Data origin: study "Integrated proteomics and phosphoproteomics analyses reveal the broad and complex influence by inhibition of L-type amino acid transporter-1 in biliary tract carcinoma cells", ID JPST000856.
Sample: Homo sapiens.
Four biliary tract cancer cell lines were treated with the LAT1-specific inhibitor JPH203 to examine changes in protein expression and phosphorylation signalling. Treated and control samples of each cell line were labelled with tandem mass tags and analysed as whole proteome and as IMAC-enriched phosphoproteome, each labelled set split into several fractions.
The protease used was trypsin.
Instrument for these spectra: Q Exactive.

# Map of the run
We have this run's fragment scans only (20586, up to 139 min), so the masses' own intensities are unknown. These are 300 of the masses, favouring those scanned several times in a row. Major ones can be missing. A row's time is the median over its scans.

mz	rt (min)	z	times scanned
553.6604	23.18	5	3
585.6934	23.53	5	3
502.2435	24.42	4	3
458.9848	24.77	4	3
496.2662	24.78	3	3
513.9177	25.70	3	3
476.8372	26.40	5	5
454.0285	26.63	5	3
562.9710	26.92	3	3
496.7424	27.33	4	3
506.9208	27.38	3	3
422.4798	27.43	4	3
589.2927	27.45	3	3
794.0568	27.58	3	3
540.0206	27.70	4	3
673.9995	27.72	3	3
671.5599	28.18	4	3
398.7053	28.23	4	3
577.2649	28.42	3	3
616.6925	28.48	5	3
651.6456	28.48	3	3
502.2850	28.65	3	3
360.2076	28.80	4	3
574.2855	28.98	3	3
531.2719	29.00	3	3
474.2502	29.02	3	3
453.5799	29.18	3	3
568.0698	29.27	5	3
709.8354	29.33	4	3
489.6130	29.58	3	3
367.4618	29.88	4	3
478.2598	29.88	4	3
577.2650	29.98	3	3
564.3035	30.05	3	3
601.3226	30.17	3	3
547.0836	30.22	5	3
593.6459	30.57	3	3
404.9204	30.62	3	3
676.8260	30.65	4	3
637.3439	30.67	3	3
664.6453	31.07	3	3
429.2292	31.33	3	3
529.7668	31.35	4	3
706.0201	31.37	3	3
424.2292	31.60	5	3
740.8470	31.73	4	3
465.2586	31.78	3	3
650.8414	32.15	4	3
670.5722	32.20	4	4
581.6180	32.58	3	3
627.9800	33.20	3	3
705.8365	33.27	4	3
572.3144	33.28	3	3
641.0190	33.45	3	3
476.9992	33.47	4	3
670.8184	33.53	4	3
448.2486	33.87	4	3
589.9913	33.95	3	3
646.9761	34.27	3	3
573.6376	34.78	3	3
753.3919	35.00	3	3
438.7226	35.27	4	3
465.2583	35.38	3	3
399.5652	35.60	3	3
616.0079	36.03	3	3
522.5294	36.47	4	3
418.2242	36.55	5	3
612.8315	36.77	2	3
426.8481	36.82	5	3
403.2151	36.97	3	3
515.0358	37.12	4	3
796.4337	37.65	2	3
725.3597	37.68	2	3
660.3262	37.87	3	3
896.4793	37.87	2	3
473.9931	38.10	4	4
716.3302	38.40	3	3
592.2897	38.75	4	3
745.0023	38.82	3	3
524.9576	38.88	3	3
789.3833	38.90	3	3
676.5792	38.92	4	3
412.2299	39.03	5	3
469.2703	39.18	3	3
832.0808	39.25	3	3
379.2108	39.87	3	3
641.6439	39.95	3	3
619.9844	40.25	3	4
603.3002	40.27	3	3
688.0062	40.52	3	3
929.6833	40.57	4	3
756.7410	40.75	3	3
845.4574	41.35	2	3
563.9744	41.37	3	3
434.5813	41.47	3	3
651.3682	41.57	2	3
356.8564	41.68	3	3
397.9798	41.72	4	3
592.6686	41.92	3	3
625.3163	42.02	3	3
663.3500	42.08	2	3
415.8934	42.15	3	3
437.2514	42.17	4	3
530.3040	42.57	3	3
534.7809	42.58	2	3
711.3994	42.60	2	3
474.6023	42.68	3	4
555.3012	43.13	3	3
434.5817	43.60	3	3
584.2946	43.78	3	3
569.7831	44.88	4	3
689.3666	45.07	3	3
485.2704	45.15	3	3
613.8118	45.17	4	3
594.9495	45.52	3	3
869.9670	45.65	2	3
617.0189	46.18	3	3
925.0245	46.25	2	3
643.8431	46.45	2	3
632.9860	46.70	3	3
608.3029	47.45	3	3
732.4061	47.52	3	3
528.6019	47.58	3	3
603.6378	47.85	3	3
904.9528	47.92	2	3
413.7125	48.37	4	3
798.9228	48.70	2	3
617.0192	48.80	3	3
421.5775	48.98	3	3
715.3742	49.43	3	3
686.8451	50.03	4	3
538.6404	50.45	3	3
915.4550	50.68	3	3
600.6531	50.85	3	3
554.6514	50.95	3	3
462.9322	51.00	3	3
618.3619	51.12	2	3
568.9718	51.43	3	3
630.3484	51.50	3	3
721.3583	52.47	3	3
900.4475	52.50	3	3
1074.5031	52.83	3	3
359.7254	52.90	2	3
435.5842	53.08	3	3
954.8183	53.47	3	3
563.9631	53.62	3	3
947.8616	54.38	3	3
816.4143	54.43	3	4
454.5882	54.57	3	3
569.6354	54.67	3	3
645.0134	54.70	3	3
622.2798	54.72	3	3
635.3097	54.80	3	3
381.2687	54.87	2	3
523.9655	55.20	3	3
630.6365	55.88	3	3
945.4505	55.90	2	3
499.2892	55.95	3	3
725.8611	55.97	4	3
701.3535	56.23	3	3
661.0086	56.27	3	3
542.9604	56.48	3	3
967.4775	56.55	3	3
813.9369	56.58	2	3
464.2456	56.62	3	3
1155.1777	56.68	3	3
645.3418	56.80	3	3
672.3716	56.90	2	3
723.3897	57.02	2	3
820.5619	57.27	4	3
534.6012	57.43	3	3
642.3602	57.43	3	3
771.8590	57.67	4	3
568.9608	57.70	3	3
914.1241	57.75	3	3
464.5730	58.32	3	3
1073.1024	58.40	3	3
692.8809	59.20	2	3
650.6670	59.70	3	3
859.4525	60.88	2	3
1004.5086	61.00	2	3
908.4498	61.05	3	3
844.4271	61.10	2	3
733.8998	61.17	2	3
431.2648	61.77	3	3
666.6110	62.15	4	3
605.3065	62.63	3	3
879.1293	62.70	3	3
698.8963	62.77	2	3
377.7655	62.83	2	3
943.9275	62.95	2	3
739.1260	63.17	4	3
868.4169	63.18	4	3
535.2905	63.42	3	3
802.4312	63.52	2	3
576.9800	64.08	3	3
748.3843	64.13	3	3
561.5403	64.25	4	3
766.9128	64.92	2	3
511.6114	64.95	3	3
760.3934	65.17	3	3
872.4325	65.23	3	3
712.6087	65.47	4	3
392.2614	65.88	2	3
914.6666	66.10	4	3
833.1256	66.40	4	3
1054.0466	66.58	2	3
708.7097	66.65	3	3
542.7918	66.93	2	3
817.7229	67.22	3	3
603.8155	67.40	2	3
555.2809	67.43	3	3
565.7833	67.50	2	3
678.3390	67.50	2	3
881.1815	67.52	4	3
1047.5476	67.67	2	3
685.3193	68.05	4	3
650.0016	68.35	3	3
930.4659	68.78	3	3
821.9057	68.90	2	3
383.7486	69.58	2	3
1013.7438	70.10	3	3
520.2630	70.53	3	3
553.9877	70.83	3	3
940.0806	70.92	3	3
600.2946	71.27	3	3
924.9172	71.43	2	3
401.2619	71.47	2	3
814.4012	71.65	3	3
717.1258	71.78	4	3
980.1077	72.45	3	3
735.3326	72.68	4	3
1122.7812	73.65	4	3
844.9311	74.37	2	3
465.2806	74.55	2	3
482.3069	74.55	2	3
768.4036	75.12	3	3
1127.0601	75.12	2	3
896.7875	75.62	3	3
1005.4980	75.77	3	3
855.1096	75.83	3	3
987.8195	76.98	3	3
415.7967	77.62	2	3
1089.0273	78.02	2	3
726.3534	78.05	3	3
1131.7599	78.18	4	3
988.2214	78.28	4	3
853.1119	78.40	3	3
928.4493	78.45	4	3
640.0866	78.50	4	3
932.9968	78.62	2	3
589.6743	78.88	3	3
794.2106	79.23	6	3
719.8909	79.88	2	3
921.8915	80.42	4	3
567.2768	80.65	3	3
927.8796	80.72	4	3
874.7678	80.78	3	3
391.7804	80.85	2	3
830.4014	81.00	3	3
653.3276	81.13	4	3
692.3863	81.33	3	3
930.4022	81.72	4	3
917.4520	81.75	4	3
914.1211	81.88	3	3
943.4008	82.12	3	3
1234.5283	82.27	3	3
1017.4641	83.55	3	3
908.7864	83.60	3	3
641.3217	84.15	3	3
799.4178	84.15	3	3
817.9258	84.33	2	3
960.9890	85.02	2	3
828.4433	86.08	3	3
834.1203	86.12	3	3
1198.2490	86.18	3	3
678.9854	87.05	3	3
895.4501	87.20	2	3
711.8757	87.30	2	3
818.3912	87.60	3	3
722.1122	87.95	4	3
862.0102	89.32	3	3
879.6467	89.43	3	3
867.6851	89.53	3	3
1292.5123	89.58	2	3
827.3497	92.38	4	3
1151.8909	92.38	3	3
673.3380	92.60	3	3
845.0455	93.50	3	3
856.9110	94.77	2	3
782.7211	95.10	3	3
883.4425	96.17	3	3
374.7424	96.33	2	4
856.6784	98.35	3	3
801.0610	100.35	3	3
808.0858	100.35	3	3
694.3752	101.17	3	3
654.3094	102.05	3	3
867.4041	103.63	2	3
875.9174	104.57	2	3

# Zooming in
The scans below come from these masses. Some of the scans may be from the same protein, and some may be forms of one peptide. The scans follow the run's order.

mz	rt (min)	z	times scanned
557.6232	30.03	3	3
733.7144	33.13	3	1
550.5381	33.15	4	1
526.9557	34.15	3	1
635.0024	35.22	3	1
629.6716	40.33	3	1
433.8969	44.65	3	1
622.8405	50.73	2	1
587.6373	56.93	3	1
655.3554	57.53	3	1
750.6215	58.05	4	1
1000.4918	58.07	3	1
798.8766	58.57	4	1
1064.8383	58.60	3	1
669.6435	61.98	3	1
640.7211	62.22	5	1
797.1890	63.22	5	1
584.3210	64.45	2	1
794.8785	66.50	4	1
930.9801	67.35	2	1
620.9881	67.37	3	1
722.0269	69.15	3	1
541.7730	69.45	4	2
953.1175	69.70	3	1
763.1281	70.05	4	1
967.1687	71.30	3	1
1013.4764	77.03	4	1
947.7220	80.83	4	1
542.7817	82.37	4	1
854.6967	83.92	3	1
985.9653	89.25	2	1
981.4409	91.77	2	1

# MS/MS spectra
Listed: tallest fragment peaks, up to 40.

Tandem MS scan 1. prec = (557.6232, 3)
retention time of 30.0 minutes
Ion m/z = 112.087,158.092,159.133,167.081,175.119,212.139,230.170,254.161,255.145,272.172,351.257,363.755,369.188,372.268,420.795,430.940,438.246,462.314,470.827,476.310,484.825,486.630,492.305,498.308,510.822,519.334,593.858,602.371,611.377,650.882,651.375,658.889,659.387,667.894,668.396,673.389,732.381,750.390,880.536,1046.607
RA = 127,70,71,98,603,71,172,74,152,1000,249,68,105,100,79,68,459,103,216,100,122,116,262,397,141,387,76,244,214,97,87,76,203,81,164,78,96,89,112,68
Plausible peptides: {"(+229.16)-K(+229.16)RPQS(+79.97)PS(+79.97)PR": "firm, 99%"}
Source protein: Protein SCAF11 (SCAF11, Q99590)
Assigned peaks:
imm R-NH3: 112.09
y1-NH3: 158.09
y1: 175.12
whole tag: 230.17
y2-H2O: 254.16
y2-NH3: 255.15
y2: 272.17
b2-NH3^2: 363.76
b2^2: 372.27
b3^2: 420.80
y4-H3PO4: 438.25
b4-NH3^2: 476.31
b4^2: 484.83
b5-H3PO4^2: 519.33

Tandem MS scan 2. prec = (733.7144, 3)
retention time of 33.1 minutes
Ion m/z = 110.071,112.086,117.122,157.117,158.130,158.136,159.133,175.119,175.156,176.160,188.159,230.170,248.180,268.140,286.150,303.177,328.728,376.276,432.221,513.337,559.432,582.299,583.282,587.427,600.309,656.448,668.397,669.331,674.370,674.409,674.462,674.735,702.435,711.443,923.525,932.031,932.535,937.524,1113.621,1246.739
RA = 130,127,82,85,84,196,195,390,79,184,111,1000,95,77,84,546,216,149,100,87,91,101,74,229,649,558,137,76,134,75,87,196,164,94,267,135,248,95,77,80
Plausible peptides: {"(+229.16)-K(+229.16)S(+79.97)PHSK(+229.16)S(+79.97)PAEQR": "firm, 98%"}
Source protein: Serine/threonine-protein kinase A-Raf (ARAF, P10398)
Assigned peaks:
imm H: 110.07
imm R-NH3: 112.09
y1: 175.12
whole tag: 230.17
y2-NH3: 286.15
y2: 303.18
b2-H3PO4^2: 328.73
y3: 432.22
a1: 559.43
y5-H2O: 582.30
y5-NH3: 583.28
b1: 587.43
y5: 600.31
b2-H3PO4: 656.45
y6-H3PO4: 669.33
y10-H3PO4^2: 674.37
y8-H3PO4: 1113.62

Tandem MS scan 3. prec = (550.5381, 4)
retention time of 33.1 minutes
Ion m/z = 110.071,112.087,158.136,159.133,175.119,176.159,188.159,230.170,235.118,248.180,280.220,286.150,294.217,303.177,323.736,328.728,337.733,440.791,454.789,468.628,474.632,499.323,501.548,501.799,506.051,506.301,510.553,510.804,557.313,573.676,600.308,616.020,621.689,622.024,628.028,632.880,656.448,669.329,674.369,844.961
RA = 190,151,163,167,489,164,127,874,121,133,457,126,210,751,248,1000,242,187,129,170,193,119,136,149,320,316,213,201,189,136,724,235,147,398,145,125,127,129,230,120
The same neutral mass as scan 2, in a different charge state and at about the same time. Shared peaks include that scan's y1, y2 and y5.
Plausible peptides: {"(+229.16)-K(+229.16)S(+79.97)PHSK(+229.16)S(+79.97)PAEQR": "good, 95%"}
Source protein: Serine/threonine-protein kinase A-Raf (ARAF, P10398)
Assigned peaks:
imm H: 110.07
imm R-NH3: 112.09
y1: 175.12
whole tag: 230.17
y2-NH3: 286.15
b1^2: 294.22
y2: 303.18
b2-H3PO4^2: 328.73
y8-H3PO4^2: 557.31
y5: 600.31
b2-H3PO4: 656.45
y6-H3PO4: 669.33
y10-H3PO4^2: 674.37

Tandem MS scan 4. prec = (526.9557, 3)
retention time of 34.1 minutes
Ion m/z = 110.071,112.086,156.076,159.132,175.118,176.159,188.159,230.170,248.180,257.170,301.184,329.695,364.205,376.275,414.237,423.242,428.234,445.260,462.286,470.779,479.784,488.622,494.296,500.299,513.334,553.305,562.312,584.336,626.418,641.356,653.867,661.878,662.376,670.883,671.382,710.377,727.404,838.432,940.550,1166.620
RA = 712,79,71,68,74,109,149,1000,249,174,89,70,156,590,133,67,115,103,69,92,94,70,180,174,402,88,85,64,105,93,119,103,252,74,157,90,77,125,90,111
Plausible peptides: {"(+229.16)-TNRGS(+79.97)QLHK(+229.16)": "firm, 99%"}
Source protein: Phosphatidylinositol 4-kinase alpha (PI4KA, P42356)
Assigned peaks:
imm H: 110.07
imm R-NH3: 112.09
whole tag: 230.17
y2^2: 257.17
b3^2: 301.18
b4^2: 329.70
b5-H3PO4^2: 364.21
y1: 376.28
b2-NH3: 428.23
b2: 445.26
parent-H3PO4^3: 494.30
y2: 513.33
b8-H3PO4^2: 553.31
b3-NH3: 584.34
y3: 626.42
b4-NH3: 641.36
b5-H3PO4: 727.40

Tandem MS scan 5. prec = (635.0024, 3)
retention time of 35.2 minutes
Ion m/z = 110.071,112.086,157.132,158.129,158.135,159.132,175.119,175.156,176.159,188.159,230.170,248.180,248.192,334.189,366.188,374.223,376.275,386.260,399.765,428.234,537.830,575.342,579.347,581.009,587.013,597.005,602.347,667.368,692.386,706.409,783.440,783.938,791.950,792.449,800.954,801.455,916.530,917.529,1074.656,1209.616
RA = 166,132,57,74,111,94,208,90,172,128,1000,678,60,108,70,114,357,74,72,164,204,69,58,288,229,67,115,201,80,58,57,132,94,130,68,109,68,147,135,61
Plausible peptides: {"(+229.16)-M(+15.99)DRT(+79.97)PEK(+229.16)DK(+229.16)": "good, 90%"}
Source protein: E3 ubiquitin-protein ligase RBBP6 (RBBP6, Q7Z6E9)
Assigned peaks:
imm R-NH3: 112.09
whole tag: 230.17
b4-H3PO4^2: 366.19
y1: 376.28
b2-CH4SO: 428.23
y5^2: 537.83
y6-H3PO4^2: 579.35
parent-H3PO4^3: 602.35
y5: 1074.66

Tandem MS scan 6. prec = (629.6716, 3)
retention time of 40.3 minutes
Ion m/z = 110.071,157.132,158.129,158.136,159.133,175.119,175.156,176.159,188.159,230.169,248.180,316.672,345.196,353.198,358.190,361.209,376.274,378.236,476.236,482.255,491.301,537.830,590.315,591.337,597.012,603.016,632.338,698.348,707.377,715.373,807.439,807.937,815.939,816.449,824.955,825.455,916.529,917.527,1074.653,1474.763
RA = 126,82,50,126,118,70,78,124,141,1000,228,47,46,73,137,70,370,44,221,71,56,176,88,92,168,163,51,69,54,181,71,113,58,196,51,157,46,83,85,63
Compared with scan 5, this peptide measures about 15.99 Da lighter. Shared peaks include that scan's y1, y5 and y5^2.
Plausible peptides: {"(+229.16)-MDRT(+79.97)PEK(+229.16)DK(+229.16)": "firm, 99%"}
Source protein: E3 ubiquitin-protein ligase RBBP6 (RBBP6, Q7Z6E9)
Assigned peaks:
whole tag: 230.17
b3^2: 316.67
b4-H3PO4^2: 358.19
b1: 361.21
y1: 376.27
b2: 476.24
y2: 491.30
y5^2: 537.83
parent-H3PO4^3: 597.01
b3: 632.34
b8-H3PO4^2: 707.38
b4-H3PO4: 715.37
y5: 1074.65

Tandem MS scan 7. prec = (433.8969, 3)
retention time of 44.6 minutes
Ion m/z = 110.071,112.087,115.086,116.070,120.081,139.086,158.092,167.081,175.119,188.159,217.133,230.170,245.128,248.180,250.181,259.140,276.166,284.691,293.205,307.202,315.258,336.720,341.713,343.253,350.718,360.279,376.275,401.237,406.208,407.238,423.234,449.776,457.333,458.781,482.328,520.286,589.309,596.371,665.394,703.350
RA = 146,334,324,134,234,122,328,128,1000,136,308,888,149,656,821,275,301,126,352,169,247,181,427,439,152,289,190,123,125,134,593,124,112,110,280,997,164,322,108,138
Plausible peptides: {"(+229.16)-IRNS(+79.97)PFTR": "firm, 99%"}
Source protein: E3 ubiquitin-protein ligase RBBP6 (RBBP6, Q7Z6E9)
Assigned peaks:
imm R-NH3: 112.09
imm F: 120.08
y1-NH3: 158.09
y1: 175.12
PF-CO internal: 217.13
whole tag: 230.17
PF internal: 245.13
b2^2: 250.18
y2-NH3: 259.14
y2: 276.17
b3^2: 307.20
a1: 315.26
b4-H3PO4^2: 341.71
b1: 343.25
parent-H3PO4^3: 401.24
y3-NH3: 406.21
y3: 423.23
b2-NH3: 482.33
y4: 520.29
y5-H3PO4: 589.31
b3-NH3: 596.37
y6-H3PO4: 703.35

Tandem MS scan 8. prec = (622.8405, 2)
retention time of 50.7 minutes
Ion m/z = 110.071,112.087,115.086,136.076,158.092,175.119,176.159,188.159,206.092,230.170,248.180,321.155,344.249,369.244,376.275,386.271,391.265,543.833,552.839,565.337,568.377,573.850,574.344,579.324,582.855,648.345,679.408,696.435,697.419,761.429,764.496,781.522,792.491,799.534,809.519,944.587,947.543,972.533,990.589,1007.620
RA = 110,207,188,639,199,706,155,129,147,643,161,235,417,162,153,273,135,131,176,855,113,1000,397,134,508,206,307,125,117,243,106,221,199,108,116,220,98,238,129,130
Plausible peptides: {"(+229.16)-RLS(+79.97)AGLYR": "firm, 99%"}
Source protein: NGFI-A-binding protein 1 (NAB1, Q13506)
Assigned peaks:
imm R-NH3: 112.09
imm Y: 136.08
y1-NH3: 158.09
y1: 175.12
whole tag: 230.17
y2-NH3: 321.16
b1: 386.27
b3-H3PO4: 568.38
parent-H3PO4^2: 573.85
y5: 579.32
b3-H2O: 648.35
b5-H3PO4: 696.44
y7-H3PO4: 761.43
b6-H3PO4: 809.52

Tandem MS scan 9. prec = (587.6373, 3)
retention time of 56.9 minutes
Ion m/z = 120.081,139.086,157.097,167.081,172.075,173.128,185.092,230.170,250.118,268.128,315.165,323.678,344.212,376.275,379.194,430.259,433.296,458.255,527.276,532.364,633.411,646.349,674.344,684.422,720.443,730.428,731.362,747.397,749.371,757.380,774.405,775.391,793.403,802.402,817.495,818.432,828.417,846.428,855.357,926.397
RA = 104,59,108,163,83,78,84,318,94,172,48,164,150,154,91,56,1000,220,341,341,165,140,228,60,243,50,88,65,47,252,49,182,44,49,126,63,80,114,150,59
Plausible peptides: {"(+229.16)-NNS(+79.97)FTAPSTVGK(+229.16)": "firm, 98%"}
Source protein: Poly(A)-specific ribonuclease PARN (PARN, O95453)
Assigned peaks:
imm F: 120.08
VG internal: 157.10
PS-H2O internal: 167.08
PS internal: 185.09
whole tag: 230.17
b1: 344.21
y1: 376.28
a2: 430.26
y2: 433.30
b2: 458.26
b3-H3PO4: 527.28
y3: 532.36
y4: 633.41
b4-H3PO4: 674.34
y5: 720.44
b5-H3PO4: 775.39
y6: 817.50
b6-H3PO4: 846.43
b5-H2O: 855.36
b6-H2O: 926.40

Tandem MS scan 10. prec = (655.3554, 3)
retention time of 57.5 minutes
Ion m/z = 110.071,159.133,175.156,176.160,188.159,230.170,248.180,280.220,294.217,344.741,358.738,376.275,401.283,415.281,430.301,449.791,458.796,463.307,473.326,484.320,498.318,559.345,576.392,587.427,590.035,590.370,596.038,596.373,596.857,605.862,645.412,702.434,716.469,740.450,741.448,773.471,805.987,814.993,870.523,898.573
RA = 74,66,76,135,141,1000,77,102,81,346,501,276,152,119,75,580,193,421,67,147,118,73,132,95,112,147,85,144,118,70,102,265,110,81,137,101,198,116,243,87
Plausible peptides: {"(+229.16)-K(+229.16)ELS(+79.97)PAGS(+79.97)ISK(+229.16)": "firm, 99%"}
Source protein: Poly(A)-specific ribonuclease PARN (PARN, O95453)
Assigned peaks:
whole tag: 230.17
b1^2: 294.22
b2^2: 358.74
y1: 376.28
b3^2: 415.28
b4-H3PO4^2: 449.79
y2: 463.31
b5-H3PO4^2: 498.32
y3: 576.39
b1: 587.43
y4-H3PO4: 645.41
y5-H3PO4: 702.43
b2: 716.47
y6-H3PO4: 773.47
y7-H3PO4: 870.52
b4-H3PO4: 898.57

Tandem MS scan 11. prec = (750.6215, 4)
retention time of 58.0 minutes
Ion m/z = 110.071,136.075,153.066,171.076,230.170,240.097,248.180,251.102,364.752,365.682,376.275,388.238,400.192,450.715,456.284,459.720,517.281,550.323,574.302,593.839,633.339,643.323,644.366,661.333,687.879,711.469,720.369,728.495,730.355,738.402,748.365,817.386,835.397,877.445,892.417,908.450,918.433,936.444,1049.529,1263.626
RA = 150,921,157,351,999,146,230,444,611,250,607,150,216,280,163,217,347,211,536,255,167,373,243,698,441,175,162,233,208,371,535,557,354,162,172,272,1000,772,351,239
Plausible peptides: {"(+229.16)-GTEGSSSTLVDYTSTSSTGGS(+79.97)PVRK(+229.16)": "good, 90%"}
Source protein: E3 ubiquitin-protein ligase RBBP6 (RBBP6, Q7Z6E9)
Assigned peaks:
imm Y: 136.08
whole tag: 230.17
y4^2: 364.75
y1: 376.28
b2: 388.24
y7-H3PO4^2: 456.28
b3: 517.28
y9-H3PO4^2: 550.32
b4: 574.30
y10-H3PO4^2: 593.84
a5: 633.34
b5-H2O: 643.32
y11-H3PO4^2: 644.37
b5: 661.33
y12-H3PO4^2: 687.88
y4-NH3: 711.47
a6: 720.37
y4: 728.50
b6-H2O: 730.36
y13-H3PO4^2: 738.40
b6: 748.37
b7-H2O: 817.39
b7: 835.40
y15-H3PO4^2: 877.45
a8: 908.45
b8-H2O: 918.43
b8: 936.44
b9: 1049.53
b11: 1263.63

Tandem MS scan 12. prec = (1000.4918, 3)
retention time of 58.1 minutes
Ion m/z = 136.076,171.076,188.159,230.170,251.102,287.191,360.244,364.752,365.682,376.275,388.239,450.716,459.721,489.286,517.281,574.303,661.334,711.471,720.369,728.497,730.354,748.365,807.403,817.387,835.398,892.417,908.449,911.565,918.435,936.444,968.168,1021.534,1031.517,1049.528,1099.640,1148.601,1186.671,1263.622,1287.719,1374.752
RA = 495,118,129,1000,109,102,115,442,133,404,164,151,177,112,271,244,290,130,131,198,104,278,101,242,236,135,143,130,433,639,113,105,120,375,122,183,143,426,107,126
Same neutral mass as scan 11, in a different charge state and at about the same time. Recurring here: that scan's b6, b7, b8, b9, b11, y1, y4 and y4^2.
Plausible peptides: {"(+229.16)-GTEGSSSTLVDYTSTSSTGGS(+79.97)PVRK(+229.16)": "good, 95%"}
Source protein: E3 ubiquitin-protein ligase RBBP6 (RBBP6, Q7Z6E9)
Assigned peaks:
imm Y: 136.08
whole tag: 230.17
b1: 287.19
a2: 360.24
y4^2: 364.75
y1: 376.28
b2: 388.24
a3: 489.29
b3: 517.28
b4: 574.30
b5: 661.33
y4-NH3: 711.47
a6: 720.37
y4: 728.50
b6-H2O: 730.35
b6: 748.37
a7: 807.40
b7-H2O: 817.39
b7: 835.40
a8: 908.45
y7-H3PO4: 911.57
b8-H2O: 918.44
b8: 936.44
a9: 1021.53
b9-H2O: 1031.52
b9: 1049.53
y9-H3PO4: 1099.64
b10: 1148.60
y10-H3PO4: 1186.67
b11: 1263.62
y11-H3PO4: 1287.72
y12-H3PO4: 1374.75

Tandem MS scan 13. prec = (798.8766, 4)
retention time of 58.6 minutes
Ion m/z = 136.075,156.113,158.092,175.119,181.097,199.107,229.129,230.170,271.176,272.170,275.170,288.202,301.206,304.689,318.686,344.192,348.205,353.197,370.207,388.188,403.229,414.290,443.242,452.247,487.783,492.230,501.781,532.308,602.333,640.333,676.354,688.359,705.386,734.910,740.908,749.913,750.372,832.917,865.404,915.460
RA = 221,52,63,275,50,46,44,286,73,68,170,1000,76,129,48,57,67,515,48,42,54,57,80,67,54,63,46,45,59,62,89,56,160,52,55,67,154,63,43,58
Plausible peptides: {"(+229.16)-YRSS(+79.97)PTVYNSPTDK(+229.16)EDYM(+15.99)TDLR": "good, 85%"}
Source protein: Transmembrane protein 209 (TMEM209, Q96SK2)
Assigned peaks:
imm Y: 136.08
y1-NH3: 158.09
y1: 175.12
PT-H2O internal: 181.10
PT internal: 199.11
whole tag: 230.17
y2-NH3: 271.18
b2^2: 275.17
y2: 288.20
b3^2: 318.69
b4-H3PO4^2: 353.20
y3: 403.23
b6-H3PO4^2: 452.25
b6-H2O^2: 492.23
b7-H3PO4^2: 501.78
b2-NH3: 532.31
DK(+229.16)E internal: 602.33
b9-H3PO4^2: 640.33
b4-H3PO4: 705.39
y6-CH4SO: 750.37
y7-CH4SO: 865.40
PTDK(+229.16)ED internal: 915.46

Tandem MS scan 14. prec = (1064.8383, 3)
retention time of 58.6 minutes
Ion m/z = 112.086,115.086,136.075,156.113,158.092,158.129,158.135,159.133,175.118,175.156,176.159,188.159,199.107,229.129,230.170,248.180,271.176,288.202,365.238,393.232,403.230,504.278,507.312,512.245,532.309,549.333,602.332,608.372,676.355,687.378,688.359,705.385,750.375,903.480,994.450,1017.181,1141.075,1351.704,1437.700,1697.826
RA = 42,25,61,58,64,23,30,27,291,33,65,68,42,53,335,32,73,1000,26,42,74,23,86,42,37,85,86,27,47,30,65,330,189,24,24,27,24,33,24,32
The same neutral mass as scan 13, at another charge and at about the same time. Shared peaks include that scan's y1, y2 and y3.
Plausible peptides: {"(+229.16)-YRSS(+79.97)PTVYNSPTDK(+229.16)EDYM(+15.99)TDLR": "tentative, 55%", "(+229.16)-YRS(+79.97)SPTVYNSPTDK(+229.16)EDYM(+15.99)TDLR": "speculative, 10%", "(+229.16)-YRSSPTVYNS(+79.97)PTDK(+229.16)EDYM(+15.99)TDLR": "speculative, 10%", "(+229.16)-YRSSPT(+79.97)VYNSPTDK(+229.16)EDYM(+15.99)TDLR": "speculative, 5%"}
The site of the modification is ambiguous.
Source protein: Transmembrane protein 209 (TMEM209, Q96SK2), if the peptide is right
Assigned peaks under the best match:
imm R-NH3: 112.09
imm Y: 136.08
y1-NH3: 158.09
y1: 175.12
PT internal: 199.11
whole tag: 230.17
y2-NH3: 271.18
y2: 288.20
a1: 365.24
b1: 393.23
y3: 403.23
y4: 504.28
b2-NH3: 532.31
b2: 549.33
DK(+229.16)E internal: 602.33
a3: 608.37
b4-H3PO4: 705.39
y6-CH4SO: 750.38
b6-H3PO4: 903.48
y8-CH4SO: 994.45
b16-H3PO4^2: 1141.08
y9-CH4SO: 1351.70

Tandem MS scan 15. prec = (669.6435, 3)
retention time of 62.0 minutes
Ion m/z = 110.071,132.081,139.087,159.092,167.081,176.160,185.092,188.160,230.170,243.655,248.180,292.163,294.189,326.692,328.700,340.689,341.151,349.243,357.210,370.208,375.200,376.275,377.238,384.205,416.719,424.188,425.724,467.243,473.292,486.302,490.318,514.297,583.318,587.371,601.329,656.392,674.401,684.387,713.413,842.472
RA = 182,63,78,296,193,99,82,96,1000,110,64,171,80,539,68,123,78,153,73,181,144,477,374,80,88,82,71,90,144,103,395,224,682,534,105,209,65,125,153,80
Plausible peptides: {"(+229.16)-FHS(+79.97)PSTTWS(+79.97)PNK(+229.16)": "good, 85%", "(+229.16)-FHS(+79.97)PSTT(+79.97)WSPNK(+229.16)": "speculative, 5%"}
The site of the modification is ambiguous.
Source protein: Protein SCAF11 (SCAF11, Q99590)
Assigned peaks under the best match:
imm H: 110.07
imm W: 159.09
PS-H2O internal: 167.08
PS internal: 185.09
whole tag: 230.17
b3-H3PO4^2: 292.16
y3^2: 294.19
y4-H3PO4^2: 328.70
b4-H3PO4^2: 340.69
b3^2: 341.15
a1: 349.24
y1: 376.28
b1: 377.24
b5-H3PO4^2: 384.21
b5-H2O^2: 424.19
y2-NH3: 473.29
a2: 486.30
y2: 490.32
b2: 514.30
b3-H3PO4: 583.32
y3: 587.37
y4-H3PO4: 656.39
y5-H3PO4: 842.47

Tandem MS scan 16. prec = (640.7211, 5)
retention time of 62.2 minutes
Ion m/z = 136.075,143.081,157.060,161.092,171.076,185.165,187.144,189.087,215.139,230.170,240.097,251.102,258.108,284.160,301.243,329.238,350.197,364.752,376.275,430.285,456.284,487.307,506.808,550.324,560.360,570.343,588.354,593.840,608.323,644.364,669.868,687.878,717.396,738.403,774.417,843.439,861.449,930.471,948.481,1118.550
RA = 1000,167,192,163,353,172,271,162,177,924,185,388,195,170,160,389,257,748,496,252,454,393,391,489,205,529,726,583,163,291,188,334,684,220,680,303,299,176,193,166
Relative to scan 11, the neutral mass is about 200.11 Da heavier. Recurring here: scan 11's y1 and y4^2. Moved by the same mass: that scan's b2 to 588.35 (b4 here), b3 to 717.40 (b5 here), b4 to 774.42 (b6 here), b5 to 861.45 (b7 here), b6 to 948.48 (b8 here).
Plausible peptides: {"(+229.16)-VTGTEGSSSTLVDYTSTSSTGGS(+79.97)PVRK(+229.16)": "good, 90%", "(+229.16)-VTGTEGSSSTLVDYTSTSST(+79.97)GGSPVRK(+229.16)": "speculative, 5%"}
The site of the modification is ambiguous.
Source protein: E3 ubiquitin-protein ligase RBBP6 (RBBP6, Q7Z6E9)
Assigned peaks under the best match:
imm Y: 136.08
ST-CO internal: 161.09
ST-H2O internal: 171.08
TL-CO internal: 187.14
ST internal: 189.09
TL internal: 215.14
whole tag: 230.17
a1: 301.24
b1: 329.24
y4^2: 364.75
y1: 376.28
b2: 430.29
y7-H3PO4^2: 456.28
b3: 487.31
y8-H3PO4^2: 506.81
y9-H3PO4^2: 550.32
a4: 560.36
b4-H2O: 570.34
b4: 588.35
y10-H3PO4^2: 593.84
y11-H3PO4^2: 644.36
y12-H3PO4^2: 687.88
b5: 717.40
y13-H3PO4^2: 738.40
b6: 774.42
b7-H2O: 843.44
b7: 861.45
b8-H2O: 930.47
b8: 948.48
b10-H2O: 1118.55

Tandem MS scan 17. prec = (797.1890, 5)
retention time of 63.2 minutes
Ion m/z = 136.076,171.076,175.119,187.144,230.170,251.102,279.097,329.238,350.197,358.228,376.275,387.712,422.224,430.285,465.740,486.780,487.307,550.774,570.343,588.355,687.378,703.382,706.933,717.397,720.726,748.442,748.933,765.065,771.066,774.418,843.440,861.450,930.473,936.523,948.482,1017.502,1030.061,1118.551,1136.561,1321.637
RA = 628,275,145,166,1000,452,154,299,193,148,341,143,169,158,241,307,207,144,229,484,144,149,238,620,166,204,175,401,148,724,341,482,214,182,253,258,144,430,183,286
Plausible peptides: {"(+229.16)-VTGTEGSSSTLVDYTSTSSTGGS(+79.97)PVRK(+229.16)S(+79.97)EEK(+229.16)": "speculative, 25%", "(+229.16)-VTGTEGSSSTLVDYTS(+79.97)TSSTGGSPVRK(+229.16)S(+79.97)EEK(+229.16)": "speculative, 10%", "(+229.16)-VTGTEGSSSTLVDYTSTS(+79.97)STGGSPVRK(+229.16)S(+79.97)EEK(+229.16)": "speculative, 10%", "(+229.16)-VTGTEGSSSTLVDYTSTSS(+79.97)TGGSPVRK(+229.16)S(+79.97)EEK(+229.16)": "speculative, 5%"}
The site of the modification is ambiguous.
Source protein: E3 ubiquitin-protein ligase RBBP6 (RBBP6, Q7Z6E9), if the peptide is right
Assigned peaks under the best match:
imm Y: 136.08
whole tag: 230.17
DY-CO internal: 251.10
DY internal: 279.10
b1: 329.24
y1: 376.28
b2: 430.29
b3: 487.31
b4-H2O: 570.34
b4: 588.36
y4-H3PO4: 703.38
y8-H3PO4^2: 706.93
b5: 717.40
b6: 774.42
b7-H2O: 843.44
b7: 861.45
b8-H2O: 930.47
b8: 948.48
b9-H2O: 1017.50
b10-H2O: 1118.55
b10: 1136.56

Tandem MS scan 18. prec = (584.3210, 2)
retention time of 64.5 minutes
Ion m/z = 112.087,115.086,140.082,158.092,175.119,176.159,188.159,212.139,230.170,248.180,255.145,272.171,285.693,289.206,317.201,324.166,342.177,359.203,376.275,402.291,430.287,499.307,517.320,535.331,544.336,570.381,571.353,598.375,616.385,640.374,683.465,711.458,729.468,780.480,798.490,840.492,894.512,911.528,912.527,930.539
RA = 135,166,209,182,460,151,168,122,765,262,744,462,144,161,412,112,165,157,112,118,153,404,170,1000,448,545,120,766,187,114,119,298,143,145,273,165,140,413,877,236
Plausible peptides: {"(+229.16)-SLS(+79.97)VLSPR": "good, 90%", "(+229.16)-SLSVLS(+79.97)PR": "speculative, 5%"}
The site of the modification is ambiguous.
Source protein: Smoothelin (SMTN, P53814)
Assigned peaks under the best match:
imm R-NH3: 112.09
y1-NH3: 158.09
y1: 175.12
whole tag: 230.17
y2-NH3: 255.15
y2: 272.17
a1: 289.21
b1: 317.20
y3-NH3: 342.18
y3: 359.20
a2: 402.29
b2: 430.29
b3-H3PO4: 499.31
parent-H3PO4^2: 535.33
y5: 571.35
b4-H3PO4: 598.38
y6-H3PO4: 640.37
b5-H3PO4: 711.46
b6-H3PO4: 798.49

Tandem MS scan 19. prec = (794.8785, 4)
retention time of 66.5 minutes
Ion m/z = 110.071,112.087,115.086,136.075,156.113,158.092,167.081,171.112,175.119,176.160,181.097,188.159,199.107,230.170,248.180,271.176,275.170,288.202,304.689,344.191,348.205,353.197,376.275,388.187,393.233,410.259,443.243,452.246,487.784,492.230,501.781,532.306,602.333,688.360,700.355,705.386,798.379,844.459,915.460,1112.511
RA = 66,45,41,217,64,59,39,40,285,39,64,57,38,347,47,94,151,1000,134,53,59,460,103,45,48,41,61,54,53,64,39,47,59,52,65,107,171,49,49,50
Compared with scan 13, this peptide measures about 15.99 Da lighter. Recurring here: scan 13's b2^2, y1 and y2.
Plausible peptides: {"(+229.16)-YRSS(+79.97)PTVYNSPTDK(+229.16)EDYMTDLR": "fair, 80%", "(+229.16)-YRS(+79.97)SPTVYNSPTDK(+229.16)EDYMTDLR": "speculative, 5%"}
The site of the modification is ambiguous.
Source protein: Transmembrane protein 209 (TMEM209, Q96SK2)
Assigned peaks under the best match:
imm R-NH3: 112.09
imm Y: 136.08
y1-NH3: 158.09
PT-CO internal: 171.11
y1: 175.12
PT-H2O internal: 181.10
PT internal: 199.11
whole tag: 230.17
y2-NH3: 271.18
b2^2: 275.17
y2: 288.20
b4-H3PO4^2: 353.20
b1: 393.23
b6-H3PO4^2: 452.25
b6-H2O^2: 492.23
b7-H3PO4^2: 501.78
b2-NH3: 532.31
DK(+229.16)E internal: 602.33
y9^2: 700.36
b4-H3PO4: 705.39
y6: 798.38
PTDK(+229.16)ED internal: 915.46

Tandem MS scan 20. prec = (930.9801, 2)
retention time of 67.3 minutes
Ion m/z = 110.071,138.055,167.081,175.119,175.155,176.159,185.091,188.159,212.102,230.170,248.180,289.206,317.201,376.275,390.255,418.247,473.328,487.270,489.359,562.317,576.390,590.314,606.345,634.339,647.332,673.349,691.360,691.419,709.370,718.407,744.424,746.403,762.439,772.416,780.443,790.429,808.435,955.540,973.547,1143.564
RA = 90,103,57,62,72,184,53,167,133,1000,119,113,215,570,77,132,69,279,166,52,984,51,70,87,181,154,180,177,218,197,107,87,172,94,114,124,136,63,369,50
Plausible peptides: {"(+229.16)-STS(+79.97)FGVPNANSIK(+229.16) via the M+1 peak": "tentative, 55%", "(+229.16)-STSFGVPNAN(+0.98)S(+79.97)IK(+229.16)": "speculative, 15%", "(+229.16)-STSFGVPN(+0.98)ANS(+79.97)IK(+229.16)": "speculative, 10%"}
Source protein: Smoothelin (SMTN, P53814)
Assigned peaks under the best match:
PN internal: 212.10
whole tag: 230.17
a1: 289.21
b1: 317.20
y1: 376.28
a2: 390.26
b2: 418.25
b3-H3PO4: 487.27
y2: 489.36
y3: 576.39
b4-H3PO4: 634.34
b5-H3PO4: 691.36
b6-H3PO4: 790.43
y7-NH3: 955.54

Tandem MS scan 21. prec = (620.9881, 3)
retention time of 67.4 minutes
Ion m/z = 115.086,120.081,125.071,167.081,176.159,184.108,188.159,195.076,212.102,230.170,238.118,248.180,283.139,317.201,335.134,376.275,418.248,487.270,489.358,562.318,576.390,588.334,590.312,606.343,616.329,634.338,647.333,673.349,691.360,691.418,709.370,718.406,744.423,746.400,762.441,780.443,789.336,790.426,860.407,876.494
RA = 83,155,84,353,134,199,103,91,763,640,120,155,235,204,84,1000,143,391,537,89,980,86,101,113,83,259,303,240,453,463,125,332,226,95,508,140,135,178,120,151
Plausible peptides: {"(+229.16)-STS(+79.97)FGVPNANSIK(+229.16) via the M+1 peak": "fair, 70%"}
Source protein: Smoothelin (SMTN, P53814), if the peptide is right
Assigned peaks:
imm F: 120.08
PN-CO internal: 184.11
PN internal: 212.10
whole tag: 230.17
PNA internal: 283.14
b1: 317.20
y1: 376.28
b2: 418.25
b3-H3PO4: 487.27
y2: 489.36
y3: 576.39
b4-H3PO4: 634.34
b5-H3PO4: 691.36
b5: 789.34
b6-H3PO4: 790.43

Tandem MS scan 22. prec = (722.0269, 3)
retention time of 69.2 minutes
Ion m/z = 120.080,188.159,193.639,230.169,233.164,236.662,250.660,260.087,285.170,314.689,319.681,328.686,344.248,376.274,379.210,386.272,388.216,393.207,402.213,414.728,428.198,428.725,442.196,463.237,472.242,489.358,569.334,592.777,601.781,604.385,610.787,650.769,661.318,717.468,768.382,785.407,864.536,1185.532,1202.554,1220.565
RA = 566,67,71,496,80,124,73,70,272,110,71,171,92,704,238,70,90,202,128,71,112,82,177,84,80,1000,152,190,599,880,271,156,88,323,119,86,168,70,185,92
Plausible peptides: {"(+229.16)-RNS(+79.97)SEASSGDFLDLK(+229.16)": "good, 95%"}
Source protein: Jupiter microtubule associated homolog 1 (JPT1, Q9UK76)
Assigned peaks:
imm F: 120.08
b1^2: 193.64
whole tag: 230.17
b2^2: 250.66
SGD internal: 260.09
b3-H3PO4^2: 285.17
b4-H3PO4^2: 328.69
y1: 376.27
b1: 386.27
b5-H3PO4^2: 393.21
b6-H3PO4^2: 428.73
b5^2: 442.20
b7-H3PO4^2: 472.24
y2: 489.36
b3-H3PO4: 569.33
b10-H3PO4^2: 601.78
y3: 604.39
b10^2: 650.77
y4: 717.47
b5-H3PO4: 785.41
y5: 864.54
b10-H3PO4: 1202.55

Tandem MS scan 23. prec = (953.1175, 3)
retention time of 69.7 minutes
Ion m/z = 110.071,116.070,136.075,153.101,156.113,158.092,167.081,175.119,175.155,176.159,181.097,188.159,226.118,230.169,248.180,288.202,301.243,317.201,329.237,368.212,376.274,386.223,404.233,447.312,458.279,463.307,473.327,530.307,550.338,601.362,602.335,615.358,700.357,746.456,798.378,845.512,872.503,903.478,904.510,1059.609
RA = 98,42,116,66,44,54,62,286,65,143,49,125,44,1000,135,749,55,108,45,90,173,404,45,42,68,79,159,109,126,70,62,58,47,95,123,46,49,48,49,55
Plausible peptides: {"(+229.16)-SSPTVYNS(+79.97)PTDK(+229.16)EDYMTDLR": "tentative, 45%", "(+229.16)-SSPTVY(+79.97)NSPTDK(+229.16)EDYMTDLR": "speculative, 35%", "(+229.16)-SSPTVYNSPT(+79.97)DK(+229.16)EDYMTDLR": "speculative, 5%"}
The site of the modification is ambiguous.
Source protein: Transmembrane protein 209 (TMEM209, Q96SK2)
Assigned peaks under the best match:
imm Y: 136.08
y1-NH3: 158.09
y1: 175.12
whole tag: 230.17
y2: 288.20
b1: 317.20
b2-H2O: 386.22
b2: 404.23
b4: 602.34
y9^2: 700.36
y6: 798.38

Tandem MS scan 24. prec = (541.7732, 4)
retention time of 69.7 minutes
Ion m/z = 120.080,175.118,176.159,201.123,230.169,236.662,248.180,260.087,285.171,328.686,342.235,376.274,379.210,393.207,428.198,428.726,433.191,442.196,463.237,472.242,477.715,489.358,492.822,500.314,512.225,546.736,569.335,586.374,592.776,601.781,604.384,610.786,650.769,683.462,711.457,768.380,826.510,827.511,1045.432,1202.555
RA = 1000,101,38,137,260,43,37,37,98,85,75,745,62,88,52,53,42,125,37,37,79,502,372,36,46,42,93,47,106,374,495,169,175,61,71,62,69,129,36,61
The same neutral mass as scan 22, at another charge. Shared peaks include that scan's b5^2, b10^2, y1, y2 and y3.
Plausible peptides: {"(+229.16)-RNS(+79.97)SEASSGDFLDLK(+229.16)": "good, 95%"}
Source protein: Jupiter microtubule associated homolog 1 (JPT1, Q9UK76)
Assigned peaks:
imm F: 120.08
whole tag: 230.17
SGD internal: 260.09
b3-H3PO4^2: 285.17
b4-H3PO4^2: 328.69
y1: 376.27
b5-H3PO4^2: 393.21
b6-H3PO4^2: 428.73
b5-H2O^2: 433.19
b5^2: 442.20
b7-H3PO4^2: 472.24
b6^2: 477.72
y2: 489.36
b2: 500.31
b7-H2O^2: 512.23
b3-H3PO4: 569.34
y3-H2O: 586.37
b10-H3PO4^2: 601.78
y3: 604.38
b10^2: 650.77
b10-H3PO4: 1202.56

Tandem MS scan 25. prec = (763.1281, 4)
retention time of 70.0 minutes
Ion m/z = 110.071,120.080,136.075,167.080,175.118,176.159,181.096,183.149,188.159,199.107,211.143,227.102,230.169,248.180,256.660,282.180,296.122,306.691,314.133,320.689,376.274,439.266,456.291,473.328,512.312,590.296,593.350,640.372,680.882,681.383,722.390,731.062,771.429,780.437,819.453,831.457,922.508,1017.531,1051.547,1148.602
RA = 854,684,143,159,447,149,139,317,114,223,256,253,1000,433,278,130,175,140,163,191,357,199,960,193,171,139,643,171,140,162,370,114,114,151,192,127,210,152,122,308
Plausible peptides: {"(+229.16)-RGS(+79.97)QPST(+79.97)PRLSPTFPESIEHPLAR": "tentative, 40%", "(+229.16)-RGS(+79.97)QPSTPRLS(+79.97)PTFPESIEHPLAR": "speculative, 30%", "(+229.16)-RGS(+79.97)QPS(+79.97)TPRLSPTFPESIEHPLAR": "speculative, 15%", "(+229.16)-RGS(+79.97)QPSTPRLSPT(+79.97)FPESIEHPLAR": "speculative, 10%"}
The site of the modification is ambiguous.
Source protein: RNA-binding E3 ubiquitin-protein ligase MEX3C (MEX3C, Q5U5Q3)
Assigned peaks under the best match:
imm H: 110.07
imm F: 120.08
y1: 175.12
PT-H2O internal: 181.10
PL-CO internal: 183.15
PT internal: 199.11
PL internal: 211.14
PE internal: 227.10
whole tag: 230.17
b3-H3PO4^2: 256.66
PLA internal: 282.18
PES-H2O internal: 296.12
PES internal: 314.13
b4-H3PO4^2: 320.69
y4-NH3: 439.27
y4: 456.29
b3-H3PO4: 512.31
y5: 593.35
b4-H3PO4: 640.37
y6: 722.39
y8: 922.51
y9: 1051.55
y10: 1148.60

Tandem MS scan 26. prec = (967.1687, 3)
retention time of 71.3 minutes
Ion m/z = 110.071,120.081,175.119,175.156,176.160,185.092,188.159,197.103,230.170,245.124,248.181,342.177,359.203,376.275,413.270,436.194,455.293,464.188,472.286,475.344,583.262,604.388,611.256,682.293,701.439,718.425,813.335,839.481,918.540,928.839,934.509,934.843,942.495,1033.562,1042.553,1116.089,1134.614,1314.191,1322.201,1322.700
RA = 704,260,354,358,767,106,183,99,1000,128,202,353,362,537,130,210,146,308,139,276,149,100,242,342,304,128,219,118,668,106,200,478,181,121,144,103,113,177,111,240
Plausible peptides: {"(+229.16)-S(+79.97)REPTGVEENK(+229.16)TDSLFVLPSR": "fair, 65%", "(+229.16)-SREPT(+79.97)GVEENK(+229.16)TDSLFVLPSR": "speculative, 20%"}
The site of the modification is ambiguous.
Source protein: E3 ubiquitin-protein ligase RBBP6 (RBBP6, Q7Z6E9)
Assigned peaks under the best match:
imm F: 120.08
y1: 175.12
whole tag: 230.17
y2-NH3: 245.12
y3-NH3: 342.18
y3: 359.20
b2-H3PO4: 455.29
y4: 472.29
y6: 718.43
y8: 918.54
parent-H3PO4^3: 934.51
parent-H3PO4^3 M+1: 934.84
b13-H3PO4^2: 942.50
y9: 1033.56
b15-H3PO4^2: 1042.55
b16-H3PO4^2: 1116.09
y10: 1134.61

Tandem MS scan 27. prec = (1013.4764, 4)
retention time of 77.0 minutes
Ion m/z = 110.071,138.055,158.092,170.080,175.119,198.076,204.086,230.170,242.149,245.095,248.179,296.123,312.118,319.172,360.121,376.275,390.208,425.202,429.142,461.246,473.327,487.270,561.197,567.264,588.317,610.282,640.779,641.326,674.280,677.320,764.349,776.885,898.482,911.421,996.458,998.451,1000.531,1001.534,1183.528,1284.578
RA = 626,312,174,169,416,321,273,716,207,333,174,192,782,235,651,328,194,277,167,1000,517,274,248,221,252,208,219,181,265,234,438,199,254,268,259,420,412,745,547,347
Plausible peptides: {"(+229.16)-STST(+79.97)PNVHM(+15.99)VSTTAPM(+15.99)DSNLIQLTGQSFSTDAAGSR": "speculative, 35%", "(+229.16)-STS(+79.97)TPNVHM(+15.99)VSTTAPM(+15.99)DSNLIQLTGQSFSTDAAGSR": "speculative, 25%", "(+229.16)-ST(+79.97)STPNVHM(+15.99)VSTTAPM(+15.99)DSNLIQLTGQSFSTDAAGSR": "speculative, 15%", "(+229.16)-S(+79.97)TSTPNVHM(+15.99)VSTTAPM(+15.99)DSNLIQLTGQSFSTDAAGSR": "speculative, 15%"}
The site of the modification is ambiguous.
Source protein: Serine/threonine-protein kinase A-Raf (ARAF, P10398)
Assigned peaks under the best match:
imm H: 110.07
y1-NH3: 158.09
y1: 175.12
whole tag: 230.17
IQ internal: 242.15
PM(+15.99) internal: 245.10
y3: 319.17
PM(+15.99)D internal: 360.12
y4: 390.21
y5: 461.25
b3-H2O: 487.27
PM(+15.99)DSN internal: 561.20
b8^2: 567.26
b4-H3PO4: 588.32
b9^2: 640.78
b10-H3PO4^2: 641.33
PM(+15.99)DSNL internal: 674.28
y7: 677.32
y8: 764.35
b7-H3PO4: 898.48
y9: 911.42
b7: 996.46
y10: 998.45
y12: 1183.53
y13: 1284.58

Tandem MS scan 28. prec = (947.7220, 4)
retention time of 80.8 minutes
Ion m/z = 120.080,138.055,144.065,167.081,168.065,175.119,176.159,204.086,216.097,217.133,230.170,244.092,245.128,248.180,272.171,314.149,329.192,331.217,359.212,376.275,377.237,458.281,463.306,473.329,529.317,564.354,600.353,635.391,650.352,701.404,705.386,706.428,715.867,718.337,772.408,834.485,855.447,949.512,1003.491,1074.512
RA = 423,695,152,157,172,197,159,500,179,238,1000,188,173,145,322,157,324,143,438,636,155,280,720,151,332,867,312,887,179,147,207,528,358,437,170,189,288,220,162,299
Plausible peptides: {"(+229.16)-EVAATEEDVTRLPS(+79.97)PTSPFSSLSQDQAATSK(+229.16)": "good, 85%", "(+229.16)-EVAATEEDVTRLPSPTS(+79.97)PFSSLSQDQAATSK(+229.16)": "speculative, 5%"}
The site of the modification is ambiguous.
Source protein: LIM domain only protein 7 (LMO7, Q8WWI1)
Assigned peaks under the best match:
imm F: 120.08
SQ internal: 216.10
PF-CO internal: 217.13
whole tag: 230.17
QD internal: 244.09
PF internal: 245.13
a1: 331.22
b1: 359.21
y1: 376.28
b2: 458.28
y2: 463.31
b3: 529.32
y3: 564.35
b4: 600.35
y4: 635.39
b5: 701.40
y5: 706.43
b11^2: 715.87
b12^2: 772.41
y6: 834.49
b14-H3PO4^2: 855.45
y7: 949.51
b16^2: 1003.49
b8: 1074.51

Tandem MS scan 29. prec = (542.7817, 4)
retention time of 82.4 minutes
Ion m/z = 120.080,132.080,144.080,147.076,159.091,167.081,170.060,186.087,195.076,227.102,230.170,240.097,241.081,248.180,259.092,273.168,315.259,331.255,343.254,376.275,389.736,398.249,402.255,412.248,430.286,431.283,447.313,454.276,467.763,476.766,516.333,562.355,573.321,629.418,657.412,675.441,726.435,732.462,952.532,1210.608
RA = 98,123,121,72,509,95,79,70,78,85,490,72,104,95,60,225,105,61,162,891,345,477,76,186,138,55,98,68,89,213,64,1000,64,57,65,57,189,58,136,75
Plausible peptides: {"(+229.16)-ISNLS(+79.97)PEEEQGLWK(+229.16)": "firm, 99%"}
Source protein: Protein FAM76B (FAM76B, Q5HYJ3)
Assigned peaks:
imm W: 159.09
QG internal: 186.09
PE internal: 227.10
whole tag: 230.17
EE-H2O internal: 241.08
EE internal: 259.09
y2-NH3^2: 273.17
a1: 315.26
b1: 343.25
y1: 376.28
b2: 430.29
a3: 516.33
y2: 562.36
a4: 629.42
b4: 657.41
y3: 675.44
b5-H3PO4: 726.44
y4: 732.46
b7-H3PO4: 952.53
b9-H3PO4: 1210.61

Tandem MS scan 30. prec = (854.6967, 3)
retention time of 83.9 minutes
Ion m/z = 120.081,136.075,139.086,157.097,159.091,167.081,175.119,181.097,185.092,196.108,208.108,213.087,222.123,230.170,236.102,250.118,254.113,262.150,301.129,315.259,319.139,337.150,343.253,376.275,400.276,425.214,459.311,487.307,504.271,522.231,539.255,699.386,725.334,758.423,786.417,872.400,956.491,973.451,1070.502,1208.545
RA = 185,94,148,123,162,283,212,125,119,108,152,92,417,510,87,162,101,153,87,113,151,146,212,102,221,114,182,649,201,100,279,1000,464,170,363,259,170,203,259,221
Plausible peptides: {"(+229.16)-LGSPDSTS(+79.97)PSSS(+79.97)PTFWNYSR": "tentative, 55%", "(+229.16)-LGSPDSTS(+79.97)PSS(+79.97)SPTFWNYSR": "speculative, 10%", "(+229.16)-LGSPDSTS(+79.97)PS(+79.97)SSPTFWNYSR": "speculative, 10%", "(+229.16)-LGSPDST(+79.97)SPSSS(+79.97)PTFWNYSR": "speculative, 5%"}
The site of the modification is ambiguous.
Source protein: Transmembrane protein 209 (TMEM209, Q96SK2)
Assigned peaks under the best match:
imm F: 120.08
imm Y: 136.08
SP-CO internal: 157.10
imm W: 159.09
SP-H2O internal: 167.08
y1: 175.12
SP internal: 185.09
PD internal: 213.09
whole tag: 230.17
y2: 262.15
WN internal: 301.13
a1: 315.26
b1: 343.25
b2: 400.28
y3: 425.21
a3: 459.31
b3: 487.31
y4-NH3: 522.23
y4: 539.26
b5: 699.39
y5: 725.33
a6: 758.42
b6: 786.42
y6: 872.40
b8-H3PO4: 956.49
y7: 973.45
y8: 1070.50

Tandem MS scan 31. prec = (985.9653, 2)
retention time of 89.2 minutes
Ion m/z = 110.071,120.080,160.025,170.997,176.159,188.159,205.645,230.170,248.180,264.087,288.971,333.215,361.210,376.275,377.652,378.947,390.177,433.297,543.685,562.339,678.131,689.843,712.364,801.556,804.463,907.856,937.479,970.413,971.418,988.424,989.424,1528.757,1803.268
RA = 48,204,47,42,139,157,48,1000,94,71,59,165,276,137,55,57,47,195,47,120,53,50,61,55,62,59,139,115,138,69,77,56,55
Plausible peptides: {"(+229.16)-MYS(+79.97)FDDVLEEGK(+229.16)": "good, 95%"}
Source protein: LIM domain only protein 7 (LMO7, Q8WWI1)
Assigned peaks:
imm F: 120.08
whole tag: 230.17
a1: 333.22
b1: 361.21
y1: 376.28
y2: 433.30
y3: 562.34
y5: 804.46
b6-H3PO4: 970.41
b6-H3PO4 M+1: 971.42

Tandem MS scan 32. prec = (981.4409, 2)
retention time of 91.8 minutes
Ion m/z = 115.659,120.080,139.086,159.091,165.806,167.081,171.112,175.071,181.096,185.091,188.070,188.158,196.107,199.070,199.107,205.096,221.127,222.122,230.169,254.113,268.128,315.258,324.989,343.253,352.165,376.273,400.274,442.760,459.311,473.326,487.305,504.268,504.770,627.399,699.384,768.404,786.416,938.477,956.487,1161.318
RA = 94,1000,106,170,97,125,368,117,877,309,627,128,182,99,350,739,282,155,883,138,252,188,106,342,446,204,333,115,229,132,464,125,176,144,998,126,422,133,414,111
Plausible peptides: {"(+229.16)-LGSPDSTS(+79.97)PSSSPTFW": "tentative, 60%", "(+229.16)-LGSPDSTSPSSS(+79.97)PTFW": "speculative, 30%", "(+229.16)-LGSPDST(+79.97)SPSSSPTFW": "speculative, 5%"}
The site of the modification is ambiguous.
Source protein: Transmembrane protein 209 (TMEM209, Q96SK2)
Assigned peaks under the best match:
imm F: 120.08
imm W: 159.09
SP-H2O internal: 167.08
PT-CO internal: 171.11
SS internal: 175.07
PT-H2O internal: 181.10
SP internal: 185.09
PT internal: 199.11
y1: 205.10
whole tag: 230.17
a1: 315.26
b1: 343.25
y2: 352.17
b2: 400.27
a3: 459.31
b3: 487.31
b5: 699.38
b6-H2O: 768.40
b6: 786.42
b8-H3PO4: 956.49

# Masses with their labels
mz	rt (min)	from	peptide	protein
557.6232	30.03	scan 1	(+229.16)-K(+229.16)RPQS(+79.97)PS(+79.97)PR	SCAF11
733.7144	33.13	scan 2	(+229.16)-K(+229.16)S(+79.97)PHSK(+229.16)S(+79.97)PAEQR	ARAF
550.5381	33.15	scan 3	(+229.16)-K(+229.16)S(+79.97)PHSK(+229.16)S(+79.97)PAEQR	ARAF
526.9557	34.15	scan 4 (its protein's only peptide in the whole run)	(+229.16)-TNRGS(+79.97)QLHK(+229.16)	PI4KA (rests on one peptide)
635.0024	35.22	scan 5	(+229.16)-M(+15.99)DRT(+79.97)PEK(+229.16)DK(+229.16)	RBBP6
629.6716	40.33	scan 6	(+229.16)-MDRT(+79.97)PEK(+229.16)DK(+229.16)	RBBP6
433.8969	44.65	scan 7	(+229.16)-IRNS(+79.97)PFTR	RBBP6
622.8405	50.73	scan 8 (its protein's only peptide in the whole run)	(+229.16)-RLS(+79.97)AGLYR	NAB1 (rests on one peptide)
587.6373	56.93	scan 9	(+229.16)-NNS(+79.97)FTAPSTVGK(+229.16)	PARN
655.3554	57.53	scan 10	(+229.16)-K(+229.16)ELS(+79.97)PAGS(+79.97)ISK(+229.16)	PARN
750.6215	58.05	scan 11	(+229.16)-GTEGSSSTLVDYTSTSSTGGS(+79.97)PVRK(+229.16)	RBBP6
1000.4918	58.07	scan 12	(+229.16)-GTEGSSSTLVDYTSTSSTGGS(+79.97)PVRK(+229.16)	RBBP6
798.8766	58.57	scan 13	(+229.16)-YRSS(+79.97)PTVYNSPTDK(+229.16)EDYM(+15.99)TDLR	TMEM209
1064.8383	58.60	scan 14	(+229.16)-YRSS(+79.97)PTVYNSPTDK(+229.16)EDYM(+15.99)TDLR (uncertain)	TMEM209, if the peptide is right
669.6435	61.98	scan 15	(+229.16)-FHS(+79.97)PSTTWS(+79.97)PNK(+229.16) (site uncertain)	SCAF11
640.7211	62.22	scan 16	(+229.16)-VTGTEGSSSTLVDYTSTSSTGGS(+79.97)PVRK(+229.16) (site uncertain)	RBBP6
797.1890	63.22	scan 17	(+229.16)-VTGTEGSSSTLVDYTSTSSTGGS(+79.97)PVRK(+229.16)S(+79.97)EEK(+229.16) (only a guess)	RBBP6, if the peptide is right
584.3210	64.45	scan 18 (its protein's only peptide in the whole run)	(+229.16)-SLS(+79.97)VLSPR (site uncertain)	SMTN (rests on one peptide)
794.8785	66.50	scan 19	(+229.16)-YRSS(+79.97)PTVYNSPTDK(+229.16)EDYMTDLR (site uncertain)	TMEM209
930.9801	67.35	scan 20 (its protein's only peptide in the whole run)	(+229.16)-STS(+79.97)FGVPNANSIK(+229.16) via the M+1 peak (modification uncertain)	SMTN (rests on one peptide)
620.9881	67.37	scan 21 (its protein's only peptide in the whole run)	(+229.16)-STS(+79.97)FGVPNANSIK(+229.16) via the M+1 peak (uncertain)	SMTN, if the peptide is right (rests on one peptide)
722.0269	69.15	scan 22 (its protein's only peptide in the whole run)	(+229.16)-RNS(+79.97)SEASSGDFLDLK(+229.16)	JPT1 (rests on one peptide)
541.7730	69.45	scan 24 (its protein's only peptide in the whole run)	(+229.16)-RNS(+79.97)SEASSGDFLDLK(+229.16)	JPT1 (rests on one peptide)
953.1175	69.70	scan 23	(+229.16)-SSPTVYNS(+79.97)PTDK(+229.16)EDYMTDLR (site uncertain)	TMEM209
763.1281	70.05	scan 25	(+229.16)-RGS(+79.97)QPST(+79.97)PRLSPTFPESIEHPLAR (site uncertain)	MEX3C
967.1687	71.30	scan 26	(+229.16)-S(+79.97)REPTGVEENK(+229.16)TDSLFVLPSR (site uncertain)	RBBP6
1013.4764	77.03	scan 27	(+229.16)-STST(+79.97)PNVHM(+15.99)VSTTAPM(+15.99)DSNLIQLTGQSFSTDAAGSR (site uncertain)	ARAF
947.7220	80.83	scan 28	(+229.16)-EVAATEEDVTRLPS(+79.97)PTSPFSSLSQDQAATSK(+229.16) (site uncertain)	LMO7
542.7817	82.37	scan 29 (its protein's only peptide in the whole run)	(+229.16)-ISNLS(+79.97)PEEEQGLWK(+229.16)	FAM76B (rests on one peptide)
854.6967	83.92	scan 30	(+229.16)-LGSPDSTS(+79.97)PSSS(+79.97)PTFWNYSR (site uncertain)	TMEM209
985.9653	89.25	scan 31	(+229.16)-MYS(+79.97)FDDVLEEGK(+229.16)	LMO7
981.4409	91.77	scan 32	(+229.16)-LGSPDSTS(+79.97)PSSSPTFW (site uncertain)	TMEM209

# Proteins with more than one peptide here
- Scans 1 and 15: 2 peptides of Protein SCAF11 (SCAF11, Q99590). These scans cover residues 794-805 and 812-820 of its 1463 residues.
- Scans 2, 3 and 27: 2 peptides of Serine/threonine-protein kinase A-Raf (ARAF, P10398). These scans cover residues 212-247 and 268-279 of its 606 residues.
- Scans 5, 6, 7, 11, 12, 16 and 26: 5 peptides of E3 ubiquitin-protein ligase RBBP6 (RBBP6, Q7Z6E9). These scans cover residues 870-877, 960-980, 1191-1199 and 1255-1281 of its 1792 residues. Scan 17 may belong here too.
- Scans 9 and 10: 2 peptides of Poly(A)-specific ribonuclease PARN (PARN, O95453). These scans cover residues 555-566 and 616-626 of its 639 residues.
- Scans 13, 19, 23, 30 and 32: 4 peptides of Transmembrane protein 209 (TMEM209, Q96SK2). These scans cover residues 219-240 and 258-277 of its 561 residues. Scan 14 may belong here too.
- Scans 18 and 20: 2 peptides of Smoothelin (SMTN, P53814). These scans cover residues 299-306 and 790-802 of its 917 residues. Scan 21 may belong here too.
- Scans 28 and 31: 2 peptides of LIM domain only protein 7 (LMO7, Q8WWI1). These scans cover residues 803-814 and 975-1005 of its 1683 residues.